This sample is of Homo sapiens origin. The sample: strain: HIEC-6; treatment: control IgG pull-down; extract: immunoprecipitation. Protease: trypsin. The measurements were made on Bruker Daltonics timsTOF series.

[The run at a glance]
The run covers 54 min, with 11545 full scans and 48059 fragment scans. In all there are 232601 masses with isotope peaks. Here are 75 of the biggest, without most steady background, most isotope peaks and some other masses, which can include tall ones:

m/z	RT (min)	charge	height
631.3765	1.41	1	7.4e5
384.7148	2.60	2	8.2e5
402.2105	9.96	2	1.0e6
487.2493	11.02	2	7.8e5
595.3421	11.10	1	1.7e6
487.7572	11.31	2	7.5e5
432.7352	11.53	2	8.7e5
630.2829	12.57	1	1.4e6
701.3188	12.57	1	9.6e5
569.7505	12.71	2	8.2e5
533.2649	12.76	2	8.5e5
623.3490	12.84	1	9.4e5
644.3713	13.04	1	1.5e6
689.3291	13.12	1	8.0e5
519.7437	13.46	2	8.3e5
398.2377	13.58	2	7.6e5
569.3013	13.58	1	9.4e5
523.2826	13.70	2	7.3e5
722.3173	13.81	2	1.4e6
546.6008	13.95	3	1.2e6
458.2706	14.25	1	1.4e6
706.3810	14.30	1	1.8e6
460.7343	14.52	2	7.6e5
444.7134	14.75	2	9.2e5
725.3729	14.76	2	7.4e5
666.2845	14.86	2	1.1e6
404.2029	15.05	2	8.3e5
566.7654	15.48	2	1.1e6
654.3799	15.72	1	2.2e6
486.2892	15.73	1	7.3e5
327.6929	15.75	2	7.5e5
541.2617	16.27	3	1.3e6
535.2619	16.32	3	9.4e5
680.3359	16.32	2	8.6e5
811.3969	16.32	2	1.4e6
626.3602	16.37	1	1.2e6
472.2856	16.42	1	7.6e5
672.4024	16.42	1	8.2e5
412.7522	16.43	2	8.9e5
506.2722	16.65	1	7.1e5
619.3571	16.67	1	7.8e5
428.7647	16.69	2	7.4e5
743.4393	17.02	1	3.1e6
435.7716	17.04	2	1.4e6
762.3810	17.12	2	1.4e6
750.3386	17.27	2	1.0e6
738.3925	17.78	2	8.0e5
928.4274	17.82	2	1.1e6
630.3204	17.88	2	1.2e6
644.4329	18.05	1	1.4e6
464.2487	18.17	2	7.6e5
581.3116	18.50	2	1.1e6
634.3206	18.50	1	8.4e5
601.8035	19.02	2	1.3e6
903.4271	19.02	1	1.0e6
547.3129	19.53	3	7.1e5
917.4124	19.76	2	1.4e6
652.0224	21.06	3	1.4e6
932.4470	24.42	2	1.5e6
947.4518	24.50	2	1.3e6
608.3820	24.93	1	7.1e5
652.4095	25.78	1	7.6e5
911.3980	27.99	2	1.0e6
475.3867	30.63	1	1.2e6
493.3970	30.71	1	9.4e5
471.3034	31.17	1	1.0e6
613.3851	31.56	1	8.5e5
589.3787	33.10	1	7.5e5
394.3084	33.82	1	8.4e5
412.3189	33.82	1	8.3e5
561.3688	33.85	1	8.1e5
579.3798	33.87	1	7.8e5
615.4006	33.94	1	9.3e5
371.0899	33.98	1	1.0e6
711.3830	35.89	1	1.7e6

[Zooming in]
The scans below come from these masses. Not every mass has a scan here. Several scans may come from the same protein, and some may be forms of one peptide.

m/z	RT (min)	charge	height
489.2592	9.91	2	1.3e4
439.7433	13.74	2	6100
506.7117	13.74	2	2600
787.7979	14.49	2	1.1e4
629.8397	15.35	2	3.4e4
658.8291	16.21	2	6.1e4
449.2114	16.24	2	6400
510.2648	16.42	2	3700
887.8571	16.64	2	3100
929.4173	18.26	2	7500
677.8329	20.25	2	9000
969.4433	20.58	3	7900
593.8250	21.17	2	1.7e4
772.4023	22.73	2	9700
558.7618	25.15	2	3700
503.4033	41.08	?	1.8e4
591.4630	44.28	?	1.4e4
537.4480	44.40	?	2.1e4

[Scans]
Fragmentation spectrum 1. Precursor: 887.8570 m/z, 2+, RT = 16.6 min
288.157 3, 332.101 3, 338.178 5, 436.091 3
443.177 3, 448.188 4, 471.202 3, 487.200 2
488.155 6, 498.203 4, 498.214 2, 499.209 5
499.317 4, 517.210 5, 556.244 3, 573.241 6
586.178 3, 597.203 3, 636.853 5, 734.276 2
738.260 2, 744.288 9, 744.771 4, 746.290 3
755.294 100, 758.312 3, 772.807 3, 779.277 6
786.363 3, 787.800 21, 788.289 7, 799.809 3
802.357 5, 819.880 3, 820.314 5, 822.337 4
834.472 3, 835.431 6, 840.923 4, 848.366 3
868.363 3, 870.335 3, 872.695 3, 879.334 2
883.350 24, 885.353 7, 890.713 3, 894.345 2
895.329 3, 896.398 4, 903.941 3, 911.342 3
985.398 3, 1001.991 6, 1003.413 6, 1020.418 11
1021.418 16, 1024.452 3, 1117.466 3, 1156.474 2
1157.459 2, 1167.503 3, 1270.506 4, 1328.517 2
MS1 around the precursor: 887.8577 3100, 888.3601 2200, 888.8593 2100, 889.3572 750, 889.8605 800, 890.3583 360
Peak labels: y2 (338.178), y3 (498.214), y5 (755.294), y6 (883.350), y8 (1156.474), y10 (1270.506), y12++ (744.288), y13++ (787.800), b3 (288.157), b4 (448.188), b8 (779.277), b10 (1020.418), b11 (1117.466), y5-NH3 (738.260), b5-H2O (487.200), b10-NH3 (1003.413), prec-NH3++ (879.334), internal C[+57.0215]GGG (332.101)
Leading candidate: SLSC[+57.0215]GGGC[+57.0215]LQPC[+57.0215]C[+57.0215]YR, 0.99

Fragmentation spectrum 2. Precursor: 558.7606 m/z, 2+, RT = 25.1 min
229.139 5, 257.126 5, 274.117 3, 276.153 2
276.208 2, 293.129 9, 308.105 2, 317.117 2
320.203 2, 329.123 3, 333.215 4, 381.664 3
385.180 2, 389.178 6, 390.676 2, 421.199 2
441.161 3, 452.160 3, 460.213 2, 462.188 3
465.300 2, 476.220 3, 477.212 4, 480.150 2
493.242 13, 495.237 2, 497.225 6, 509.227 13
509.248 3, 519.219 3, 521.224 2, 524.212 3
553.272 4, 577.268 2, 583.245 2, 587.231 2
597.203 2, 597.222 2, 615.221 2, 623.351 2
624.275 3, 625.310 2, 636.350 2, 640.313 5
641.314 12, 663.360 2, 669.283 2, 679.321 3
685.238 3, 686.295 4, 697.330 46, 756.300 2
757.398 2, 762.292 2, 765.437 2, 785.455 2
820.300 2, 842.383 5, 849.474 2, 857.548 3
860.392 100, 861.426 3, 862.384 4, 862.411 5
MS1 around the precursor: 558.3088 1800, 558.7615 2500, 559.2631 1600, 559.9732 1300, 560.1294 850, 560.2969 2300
Peak labels: y3 (333.215), y4 (493.242), y5 (640.313), y6 (697.330), y7 (860.392), b2 (257.126), b4 (477.212), b5 (624.275), y4-NH3 (476.220), y6-H2O (679.321), y7-H2O (842.383), a2 (229.139), internal FC[+57.0215] (308.105), internal GFC[+57.0215]S (452.160)
Leading candidate: [+26.0157]-VMYGFC[+57.0215]SVK, 0.65
Source protein: Drebrin (DBN1, Q16643), if the peptide is right

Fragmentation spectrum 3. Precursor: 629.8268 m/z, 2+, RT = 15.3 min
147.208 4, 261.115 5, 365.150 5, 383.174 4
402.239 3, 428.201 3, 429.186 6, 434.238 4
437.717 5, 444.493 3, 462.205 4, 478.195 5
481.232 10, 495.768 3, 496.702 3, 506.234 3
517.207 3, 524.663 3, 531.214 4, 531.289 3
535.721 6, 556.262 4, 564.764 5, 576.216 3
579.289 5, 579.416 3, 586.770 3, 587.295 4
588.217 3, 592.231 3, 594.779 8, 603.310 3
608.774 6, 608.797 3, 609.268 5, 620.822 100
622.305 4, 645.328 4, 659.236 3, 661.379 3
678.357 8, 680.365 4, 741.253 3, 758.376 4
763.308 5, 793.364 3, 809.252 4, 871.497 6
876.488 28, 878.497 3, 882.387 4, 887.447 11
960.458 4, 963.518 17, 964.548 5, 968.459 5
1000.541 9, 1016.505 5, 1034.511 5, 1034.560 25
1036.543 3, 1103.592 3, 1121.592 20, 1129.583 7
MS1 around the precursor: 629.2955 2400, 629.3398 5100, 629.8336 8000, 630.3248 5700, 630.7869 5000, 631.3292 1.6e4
Peak labels: y4 (434.238), y6 (680.365), y8 (876.488), y9 (963.518), y10 (1034.560), y11 (1121.592), b4 (383.174), b6 (579.289), b7 (678.357), y11-H2O (1103.592), b4-H2O (365.150), b5-H2O (462.205), prec-H2O++ (620.822)
Leading candidate: HSASPVVFTSAR, 0.99
Source protein: Signal-induced proliferation-associated 1-like protein 1 (SIPA1L1, O43166)

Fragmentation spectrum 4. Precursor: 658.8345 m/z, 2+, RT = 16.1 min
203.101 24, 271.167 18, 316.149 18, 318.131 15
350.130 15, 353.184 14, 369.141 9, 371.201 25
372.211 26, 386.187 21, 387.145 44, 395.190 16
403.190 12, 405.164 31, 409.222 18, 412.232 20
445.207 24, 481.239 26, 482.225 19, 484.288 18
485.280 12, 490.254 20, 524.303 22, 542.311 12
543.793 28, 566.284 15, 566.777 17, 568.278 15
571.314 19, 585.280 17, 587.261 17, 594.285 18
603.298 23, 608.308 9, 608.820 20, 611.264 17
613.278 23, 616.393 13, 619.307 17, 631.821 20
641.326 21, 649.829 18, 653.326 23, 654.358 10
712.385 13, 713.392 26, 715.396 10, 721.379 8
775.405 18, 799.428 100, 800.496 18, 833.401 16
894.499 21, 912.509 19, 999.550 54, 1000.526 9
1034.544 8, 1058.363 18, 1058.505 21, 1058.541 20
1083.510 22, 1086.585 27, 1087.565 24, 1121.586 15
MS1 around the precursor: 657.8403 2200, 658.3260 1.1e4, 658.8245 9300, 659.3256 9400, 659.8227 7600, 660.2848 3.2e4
Peak labels: y3 (371.201), y4 (484.288), y6 (712.385), y7 (799.428), y8 (912.509), y9 (999.550), y10 (1086.585), y10++ (543.793), y11++ (608.308), b3 (318.131), b4 (405.164), b8 (833.401), b10 (1083.510), y8-H2O (894.499), b4-H2O (387.145), b6-H2O (587.261), a2 (203.101), prec-H2O++ (649.829), internal SLD (316.149)
Leading candidate: TESSLSLDIHSK, 0.99
Source protein: Signal-induced proliferation-associated 1-like protein 1 (SIPA1L1, O43166)

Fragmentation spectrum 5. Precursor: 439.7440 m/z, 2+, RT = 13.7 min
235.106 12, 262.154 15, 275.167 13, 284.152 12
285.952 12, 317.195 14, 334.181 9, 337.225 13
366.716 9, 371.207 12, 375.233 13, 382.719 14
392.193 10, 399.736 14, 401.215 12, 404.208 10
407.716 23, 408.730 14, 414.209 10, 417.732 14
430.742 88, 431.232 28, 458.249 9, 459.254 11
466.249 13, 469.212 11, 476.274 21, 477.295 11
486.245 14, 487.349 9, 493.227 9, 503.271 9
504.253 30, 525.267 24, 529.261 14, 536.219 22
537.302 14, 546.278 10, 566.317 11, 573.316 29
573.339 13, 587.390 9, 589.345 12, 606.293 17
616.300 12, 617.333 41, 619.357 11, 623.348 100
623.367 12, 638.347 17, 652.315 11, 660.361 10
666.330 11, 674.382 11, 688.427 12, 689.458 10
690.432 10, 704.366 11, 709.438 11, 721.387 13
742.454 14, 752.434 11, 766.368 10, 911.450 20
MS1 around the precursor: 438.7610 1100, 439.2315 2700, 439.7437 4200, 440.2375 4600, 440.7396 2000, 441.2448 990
Peak labels: y2 (262.154), y3 (375.233), y4 (476.274), y5 (623.348), b4 (504.253), b5 (617.333), b6 (704.366), y4-NH3 (459.254), b4-H2O (486.245), a5 (589.345), prec-H2O++ (430.742), prec-NH3++ (431.232)
Leading candidate: [+42.0106]-GRFTISR, 0.85
Source protein: Immunoglobulin gamma-1 heavy chain (P0DOX5) (or a close relative)

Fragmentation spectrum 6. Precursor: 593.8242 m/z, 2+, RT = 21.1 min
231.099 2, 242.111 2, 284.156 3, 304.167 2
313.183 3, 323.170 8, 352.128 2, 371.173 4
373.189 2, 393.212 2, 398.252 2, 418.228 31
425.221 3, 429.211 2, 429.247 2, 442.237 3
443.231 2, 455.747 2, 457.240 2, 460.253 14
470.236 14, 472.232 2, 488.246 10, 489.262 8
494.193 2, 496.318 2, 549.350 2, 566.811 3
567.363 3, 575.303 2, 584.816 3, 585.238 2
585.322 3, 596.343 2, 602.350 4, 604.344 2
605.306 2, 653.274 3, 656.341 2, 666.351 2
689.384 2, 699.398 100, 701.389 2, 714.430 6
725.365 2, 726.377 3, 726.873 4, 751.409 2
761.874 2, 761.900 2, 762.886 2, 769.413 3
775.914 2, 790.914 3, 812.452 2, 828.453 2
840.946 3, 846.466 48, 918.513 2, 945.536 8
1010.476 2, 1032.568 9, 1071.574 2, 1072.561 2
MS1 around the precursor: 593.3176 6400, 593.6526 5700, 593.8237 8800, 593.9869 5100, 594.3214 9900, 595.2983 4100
Peak labels: y4 (418.228), y5 (489.262), y6 (602.350), y7 (699.398), y8 (846.466), y9 (945.536), y10 (1032.568), b3 (242.111), b5 (488.246), b8 (769.413), y5-NH3 (472.232), y6-NH3 (585.322), y8-H2O (828.453), b4-H2O (323.170), b5-H2O (470.236), b8-H2O (751.409), a5 (460.253), prec-H2O++ (584.816), internal PSV (284.156), internal FPLA (429.247)
Leading candidate: GPSVFPLAPSSK, 0.99
Source protein: Immunoglobulin gamma-1 heavy chain (P0DOX5) (or a close relative)

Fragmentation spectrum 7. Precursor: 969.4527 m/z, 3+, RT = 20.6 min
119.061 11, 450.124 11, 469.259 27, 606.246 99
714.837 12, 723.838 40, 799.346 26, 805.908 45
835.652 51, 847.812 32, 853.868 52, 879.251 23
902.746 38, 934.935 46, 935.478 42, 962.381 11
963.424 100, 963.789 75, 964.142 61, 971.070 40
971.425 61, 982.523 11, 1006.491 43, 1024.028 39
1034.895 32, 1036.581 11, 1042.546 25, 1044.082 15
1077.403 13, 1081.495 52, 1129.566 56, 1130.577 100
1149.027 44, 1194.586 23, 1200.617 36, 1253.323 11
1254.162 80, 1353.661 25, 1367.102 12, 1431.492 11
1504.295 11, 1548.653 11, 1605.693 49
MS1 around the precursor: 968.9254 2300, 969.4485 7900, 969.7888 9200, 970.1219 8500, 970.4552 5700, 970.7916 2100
Peak labels: y9 (1042.546), y10 (1129.566), y11 (1200.617), y18++ (971.425), b15 (1605.693), b16++ (853.868), b21++ (1081.495), prec-NH3+++ (963.789)
Leading candidate: MAPTPIPTRS[+79.9663]PSDSSTASTPVAEQIER, 0.30 / MAPT[+79.9663]PIPTRSPSDSSTASTPVAEQIER, 0.05 / MAPTPIPTRSPS[+79.9663]DSSTASTPVAEQIER, 0.05 / MAPTPIPTRSPSDS[+79.9663]STASTPVAEQIER, 0.05
Too few site-determining ions to place the modification firmly.
Source protein: Drebrin (DBN1, Q16643), if the peptide is right

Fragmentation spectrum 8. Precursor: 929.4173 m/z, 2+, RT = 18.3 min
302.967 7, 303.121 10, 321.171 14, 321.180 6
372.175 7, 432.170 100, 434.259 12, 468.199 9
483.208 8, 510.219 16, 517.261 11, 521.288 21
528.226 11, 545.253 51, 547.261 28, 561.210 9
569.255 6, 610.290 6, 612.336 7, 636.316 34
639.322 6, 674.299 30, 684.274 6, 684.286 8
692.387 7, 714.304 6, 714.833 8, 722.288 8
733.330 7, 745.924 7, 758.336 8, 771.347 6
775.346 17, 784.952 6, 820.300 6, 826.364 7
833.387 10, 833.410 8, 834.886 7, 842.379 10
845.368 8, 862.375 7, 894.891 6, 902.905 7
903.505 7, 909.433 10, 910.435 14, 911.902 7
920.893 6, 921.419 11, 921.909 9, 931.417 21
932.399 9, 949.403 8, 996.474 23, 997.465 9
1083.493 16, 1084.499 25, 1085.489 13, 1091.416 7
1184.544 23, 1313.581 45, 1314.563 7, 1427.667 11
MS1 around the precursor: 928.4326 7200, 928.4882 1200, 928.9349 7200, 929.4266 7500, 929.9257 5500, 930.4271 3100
Peak labels: y3 (321.180), y4 (434.259), y5 (521.288), y6 (636.316), y8 (909.433), y9 (996.474), y10 (1083.493), y11 (1184.544), y12 (1313.581), y15++ (842.379), b4 (432.170), b5 (545.253), b6 (674.299), b7 (775.346), b8 (862.375), b9 (949.403), y15-H2O++ (833.387), b5-NH3 (528.226), b10-H2O (1091.416), a5 (517.261), prec-NH3++ (920.893), internal EIE (372.175)
Leading candidate: SSQEIETSSC[+57.0215]LDSLSSK, 0.99
Source protein: Signal-induced proliferation-associated 1-like protein 1 (SIPA1L1, O43166)

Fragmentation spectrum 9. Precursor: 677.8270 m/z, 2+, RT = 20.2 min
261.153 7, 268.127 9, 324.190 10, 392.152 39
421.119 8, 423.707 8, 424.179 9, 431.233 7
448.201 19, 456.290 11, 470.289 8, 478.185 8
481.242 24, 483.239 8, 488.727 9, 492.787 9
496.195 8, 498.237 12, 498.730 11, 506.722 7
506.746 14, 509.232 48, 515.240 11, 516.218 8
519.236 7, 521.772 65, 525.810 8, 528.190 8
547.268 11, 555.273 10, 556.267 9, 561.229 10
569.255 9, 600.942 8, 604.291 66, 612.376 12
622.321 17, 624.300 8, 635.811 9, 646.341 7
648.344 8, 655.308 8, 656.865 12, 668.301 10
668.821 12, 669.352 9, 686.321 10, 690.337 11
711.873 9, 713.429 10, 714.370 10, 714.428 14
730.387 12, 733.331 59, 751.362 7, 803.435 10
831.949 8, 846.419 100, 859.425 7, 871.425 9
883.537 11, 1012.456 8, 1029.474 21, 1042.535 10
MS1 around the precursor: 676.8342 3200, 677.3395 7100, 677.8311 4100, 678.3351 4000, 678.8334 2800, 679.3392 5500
Peak labels: y4 (448.201), y5 (547.268), y6 (604.291), y7 (733.331), y8 (846.419), y8++ (423.707), y10 (1042.535), y10++ (521.772), b6 (509.232), b7 (622.321), b8 (751.362), b5-H2O (392.152), a6 (481.242), prec-H2O++ (668.821)
Leading candidate: [-17.0265]-QGGSPVIEGVDDAK, 0.90
Source protein: Unconventional myosin-Va (MYO5A, Q9Y4I1)

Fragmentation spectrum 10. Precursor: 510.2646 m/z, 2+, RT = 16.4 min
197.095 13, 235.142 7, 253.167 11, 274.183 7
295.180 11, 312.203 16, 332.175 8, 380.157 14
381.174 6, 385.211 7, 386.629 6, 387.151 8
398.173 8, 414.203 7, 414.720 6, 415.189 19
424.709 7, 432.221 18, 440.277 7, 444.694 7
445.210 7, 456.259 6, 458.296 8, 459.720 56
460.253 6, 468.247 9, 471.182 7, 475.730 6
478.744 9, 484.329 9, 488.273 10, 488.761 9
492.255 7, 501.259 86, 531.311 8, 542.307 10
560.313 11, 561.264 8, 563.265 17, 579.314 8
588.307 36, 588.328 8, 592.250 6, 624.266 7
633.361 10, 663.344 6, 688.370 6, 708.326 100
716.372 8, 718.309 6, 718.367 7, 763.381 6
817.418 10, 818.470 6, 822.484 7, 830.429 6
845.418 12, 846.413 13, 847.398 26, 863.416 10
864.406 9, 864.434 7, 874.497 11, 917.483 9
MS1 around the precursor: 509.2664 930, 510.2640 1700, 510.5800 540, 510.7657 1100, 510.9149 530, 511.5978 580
Peak labels: y3 (432.221), y4 (561.264), y5 (708.326), y6 (864.434), b2 (312.203), b4 (588.307), b5 (716.372), b6 (845.418), y3-NH3 (415.189), y6-H2O (846.413), y6-NH3 (847.398), b2-NH3 (295.180), a6 (817.418), prec-H2O++ (501.259), internal EQE (387.151)
Leading candidate: [+42.0106]-LRFEQER, 0.85
Source protein: Drebrin (DBN1, Q16643) (or a close relative)

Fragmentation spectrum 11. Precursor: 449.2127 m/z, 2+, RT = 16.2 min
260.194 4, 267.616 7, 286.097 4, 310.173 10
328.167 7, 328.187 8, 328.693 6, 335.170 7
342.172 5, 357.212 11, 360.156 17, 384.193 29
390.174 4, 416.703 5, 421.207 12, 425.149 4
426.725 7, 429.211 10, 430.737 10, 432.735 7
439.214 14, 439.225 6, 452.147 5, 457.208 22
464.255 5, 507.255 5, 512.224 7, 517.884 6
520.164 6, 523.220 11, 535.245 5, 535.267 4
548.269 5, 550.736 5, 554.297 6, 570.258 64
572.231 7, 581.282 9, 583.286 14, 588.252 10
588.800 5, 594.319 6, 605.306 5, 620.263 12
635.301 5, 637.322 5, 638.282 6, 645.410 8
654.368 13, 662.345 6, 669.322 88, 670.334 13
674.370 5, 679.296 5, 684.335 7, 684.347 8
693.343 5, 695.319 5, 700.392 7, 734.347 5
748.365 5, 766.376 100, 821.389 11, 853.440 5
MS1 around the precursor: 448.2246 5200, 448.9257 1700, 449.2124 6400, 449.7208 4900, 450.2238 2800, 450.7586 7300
Peak labels: y2 (310.173), y3 (439.214), y4 (570.258), y5 (669.322), y5++ (335.170), y6 (766.376), b3 (328.167), b5 (588.252), y3-H2O (421.207), y6-H2O (748.365), internal VME (360.156), internal PVME (457.208), internal VMEY (523.220)
Leading candidate: MPVMEYK, 0.98
Source protein: Signal-induced proliferation-associated 1-like protein 1 (SIPA1L1, O43166)

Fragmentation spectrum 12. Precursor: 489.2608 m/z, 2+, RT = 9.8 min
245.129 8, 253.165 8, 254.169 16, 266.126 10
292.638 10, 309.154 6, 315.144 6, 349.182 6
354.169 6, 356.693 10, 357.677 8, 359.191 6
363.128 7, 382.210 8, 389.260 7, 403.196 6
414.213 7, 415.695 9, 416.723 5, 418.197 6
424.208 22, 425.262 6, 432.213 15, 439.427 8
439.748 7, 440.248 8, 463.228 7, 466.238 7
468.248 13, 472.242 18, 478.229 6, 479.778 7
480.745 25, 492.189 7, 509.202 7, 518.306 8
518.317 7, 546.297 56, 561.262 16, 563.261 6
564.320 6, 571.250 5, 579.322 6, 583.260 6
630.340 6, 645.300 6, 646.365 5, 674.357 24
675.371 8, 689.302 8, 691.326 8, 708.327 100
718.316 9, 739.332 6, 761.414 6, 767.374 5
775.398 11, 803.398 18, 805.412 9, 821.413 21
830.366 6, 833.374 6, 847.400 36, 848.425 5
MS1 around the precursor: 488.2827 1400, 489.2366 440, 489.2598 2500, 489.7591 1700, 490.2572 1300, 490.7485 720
Relative to scan 10, this peptide measures about 42.01 Da lighter. Shared peaks include that scan's y3, y4 and y5. Shifted by that mass: that scan's b4 to 546.297, b5 to 674.357, b6 to 803.398.
Peak labels: y3 (432.213), y4 (561.262), y5 (708.327), b4 (546.297), b5 (674.357), b6 (803.398), y3-H2O (414.213), y6-NH3 (847.400), y6-NH3++ (424.208), b2-NH3 (253.165), a3 (389.260), a4 (518.306), a5 (646.365), a6 (775.398), prec-NH3++ (480.745)
Leading candidate: LRFEQER, 0.98
Source protein: Drebrin (DBN1, Q16643) (or a close relative)

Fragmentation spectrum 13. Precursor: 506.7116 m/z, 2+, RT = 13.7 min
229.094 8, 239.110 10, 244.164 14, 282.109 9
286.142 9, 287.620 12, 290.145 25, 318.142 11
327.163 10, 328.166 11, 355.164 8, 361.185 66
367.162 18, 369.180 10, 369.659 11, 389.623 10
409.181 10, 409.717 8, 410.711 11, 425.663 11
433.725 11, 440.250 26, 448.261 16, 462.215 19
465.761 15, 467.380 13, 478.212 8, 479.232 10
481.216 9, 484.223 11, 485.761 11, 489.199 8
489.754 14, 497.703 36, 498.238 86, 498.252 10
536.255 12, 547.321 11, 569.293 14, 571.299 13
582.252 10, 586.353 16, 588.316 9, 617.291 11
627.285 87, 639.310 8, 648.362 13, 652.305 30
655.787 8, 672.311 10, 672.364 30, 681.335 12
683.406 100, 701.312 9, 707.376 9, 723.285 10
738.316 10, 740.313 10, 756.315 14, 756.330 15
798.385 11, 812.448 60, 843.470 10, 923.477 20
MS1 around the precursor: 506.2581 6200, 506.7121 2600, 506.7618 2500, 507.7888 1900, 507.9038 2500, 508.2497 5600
Peak labels: y2 (290.145), y3 (361.185), y4 (498.238), y5 (627.285), y6 (756.330), b6 (723.285), y4-NH3 (481.216), y6-H2O (738.316), y6-H2O++ (369.659), prec-H2O++ (497.703)
Leading candidate: C[+39.9949]IEEHADR, 0.70
Source protein: Unconventional myosin-Va (MYO5A, Q9Y4I1), if the peptide is right

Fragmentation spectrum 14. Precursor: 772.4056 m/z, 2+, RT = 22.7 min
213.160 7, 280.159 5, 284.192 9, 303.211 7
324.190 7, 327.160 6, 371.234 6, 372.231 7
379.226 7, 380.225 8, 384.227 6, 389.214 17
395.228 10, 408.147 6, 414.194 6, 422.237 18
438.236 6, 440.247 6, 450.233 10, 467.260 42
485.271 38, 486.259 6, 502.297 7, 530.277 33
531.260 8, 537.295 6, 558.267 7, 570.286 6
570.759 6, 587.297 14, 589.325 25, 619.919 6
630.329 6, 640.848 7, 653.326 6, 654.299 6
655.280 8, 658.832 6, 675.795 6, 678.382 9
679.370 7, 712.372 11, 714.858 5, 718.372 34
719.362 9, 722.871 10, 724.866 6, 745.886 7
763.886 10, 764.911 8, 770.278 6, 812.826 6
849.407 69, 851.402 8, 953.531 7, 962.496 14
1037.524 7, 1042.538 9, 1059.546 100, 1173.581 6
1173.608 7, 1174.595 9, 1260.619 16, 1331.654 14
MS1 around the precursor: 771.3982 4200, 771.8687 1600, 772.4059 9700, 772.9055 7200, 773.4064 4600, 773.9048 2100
Peak labels: y4 (389.214), y5 (502.297), y6 (589.325), y7 (718.372), y8 (849.407), y9 (962.496), y10 (1059.546), y10++ (530.277), y11 (1173.581), y11++ (587.297), y12 (1260.619), y13 (1331.654), y14++ (722.871), b2 (213.160), b3 (284.192), b4 (371.234), b5 (485.271), b10 (1042.538), b5-H2O (467.260), b7-NH3 (678.382), prec-NH3++ (763.886)
Leading candidate: VLASNPIMESIGNAK, 0.99
Source protein: Unconventional myosin-Va (MYO5A, Q9Y4I1)

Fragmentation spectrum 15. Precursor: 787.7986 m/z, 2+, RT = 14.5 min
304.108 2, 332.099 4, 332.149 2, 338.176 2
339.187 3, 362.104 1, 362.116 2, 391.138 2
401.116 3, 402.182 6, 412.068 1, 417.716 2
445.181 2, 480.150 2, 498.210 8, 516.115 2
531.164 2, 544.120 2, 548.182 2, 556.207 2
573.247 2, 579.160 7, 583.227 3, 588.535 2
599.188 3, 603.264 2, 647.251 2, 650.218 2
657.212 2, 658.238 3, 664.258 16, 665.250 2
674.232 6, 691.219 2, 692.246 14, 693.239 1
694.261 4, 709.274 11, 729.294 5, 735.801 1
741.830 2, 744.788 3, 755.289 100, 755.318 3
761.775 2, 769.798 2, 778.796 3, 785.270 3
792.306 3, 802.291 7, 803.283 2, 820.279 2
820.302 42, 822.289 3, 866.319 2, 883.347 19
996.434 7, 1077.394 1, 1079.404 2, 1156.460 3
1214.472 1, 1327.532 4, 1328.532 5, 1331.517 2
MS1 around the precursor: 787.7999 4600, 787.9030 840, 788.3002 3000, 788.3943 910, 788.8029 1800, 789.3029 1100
Relative to scan 1, the neutral mass is about 200.12 Da lighter. Recurring here: that scan's y2, y3, y5, y6 and y8. Shifted by that mass: that scan's b8 to 579.160 (b6 here), b10 to 820.302 (b8 here).
Peak labels: y2 (338.176), y3 (498.210), y4 (658.238), y5 (755.289), y6 (883.347), y7 (996.434), y8 (1156.460), y11 (1327.532), y11++ (664.258), b6 (579.160), b7 (692.246), b8 (820.302), b10 (1077.394), y6-NH3 (866.319), b5-H2O (401.116), b7-H2O (674.232), b8-H2O (802.291), b8-NH3 (803.283), a8 (792.306), prec-H2O++ (778.796), internal C[+57.0215]GGG (332.099), y11 13C (1328.532)
Leading candidate: SC[+57.0215]GGGC[+57.0215]LQPC[+57.0215]C[+57.0215]YR, 0.99

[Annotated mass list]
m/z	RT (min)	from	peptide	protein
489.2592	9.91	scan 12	LRFEQER	DBN1 (or a close relative)
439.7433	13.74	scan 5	[+42.0106]-GRFTISR	Immunoglobulin gamma-1 heavy chain (P0DOX5) (or a close relative)
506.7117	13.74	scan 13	C[+39.9949]IEEHADR (uncertain)	MYO5A, if the peptide is right
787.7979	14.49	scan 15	SC[+57.0215]GGGC[+57.0215]LQPC[+57.0215]C[+57.0215]YR	-
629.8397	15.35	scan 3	HSASPVVFTSAR	SIPA1L1
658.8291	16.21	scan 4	TESSLSLDIHSK	SIPA1L1
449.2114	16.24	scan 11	MPVMEYK	SIPA1L1
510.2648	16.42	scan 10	[+42.0106]-LRFEQER	DBN1 (or a close relative)
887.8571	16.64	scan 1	SLSC[+57.0215]GGGC[+57.0215]LQPC[+57.0215]C[+57.0215]YR	-
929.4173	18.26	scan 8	SSQEIETSSC[+57.0215]LDSLSSK	SIPA1L1
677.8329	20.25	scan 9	[-17.0265]-QGGSPVIEGVDDAK	MYO5A
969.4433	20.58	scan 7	MAPTPIPTRS[+79.9663]PSDSSTASTPVAEQIER (only a guess)	DBN1, if the peptide is right
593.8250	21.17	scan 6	GPSVFPLAPSSK	Immunoglobulin gamma-1 heavy chain (P0DOX5) (or a close relative)
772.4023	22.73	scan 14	VLASNPIMESIGNAK	MYO5A
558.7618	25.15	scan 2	[+26.0157]-VMYGFC[+57.0215]SVK (uncertain)	DBN1, if the peptide is right
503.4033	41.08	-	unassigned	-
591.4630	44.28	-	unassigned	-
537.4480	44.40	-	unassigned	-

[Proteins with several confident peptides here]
- Scans 3, 4, 8 and 11: 4 peptides of Signal-induced proliferation-associated 1-like protein 1 (SIPA1L1, O43166). These scans cover residues 96-112, 1043-1049, 1388-1399 and 1430-1441 of its 1804 residues.
- Scans 5 and 6: 2 peptides of Immunoglobulin gamma-1 heavy chain (P0DOX5). These scans cover residues 66-72 and 124-135 of its 449 residues. Each could also come from a close relative.
- Scans 9 and 14: 2 peptides of Unconventional myosin-Va (MYO5A, Q9Y4I1). These scans cover residues 196-210 and 290-303 of its 1855 residues. Scan 13 may belong here too.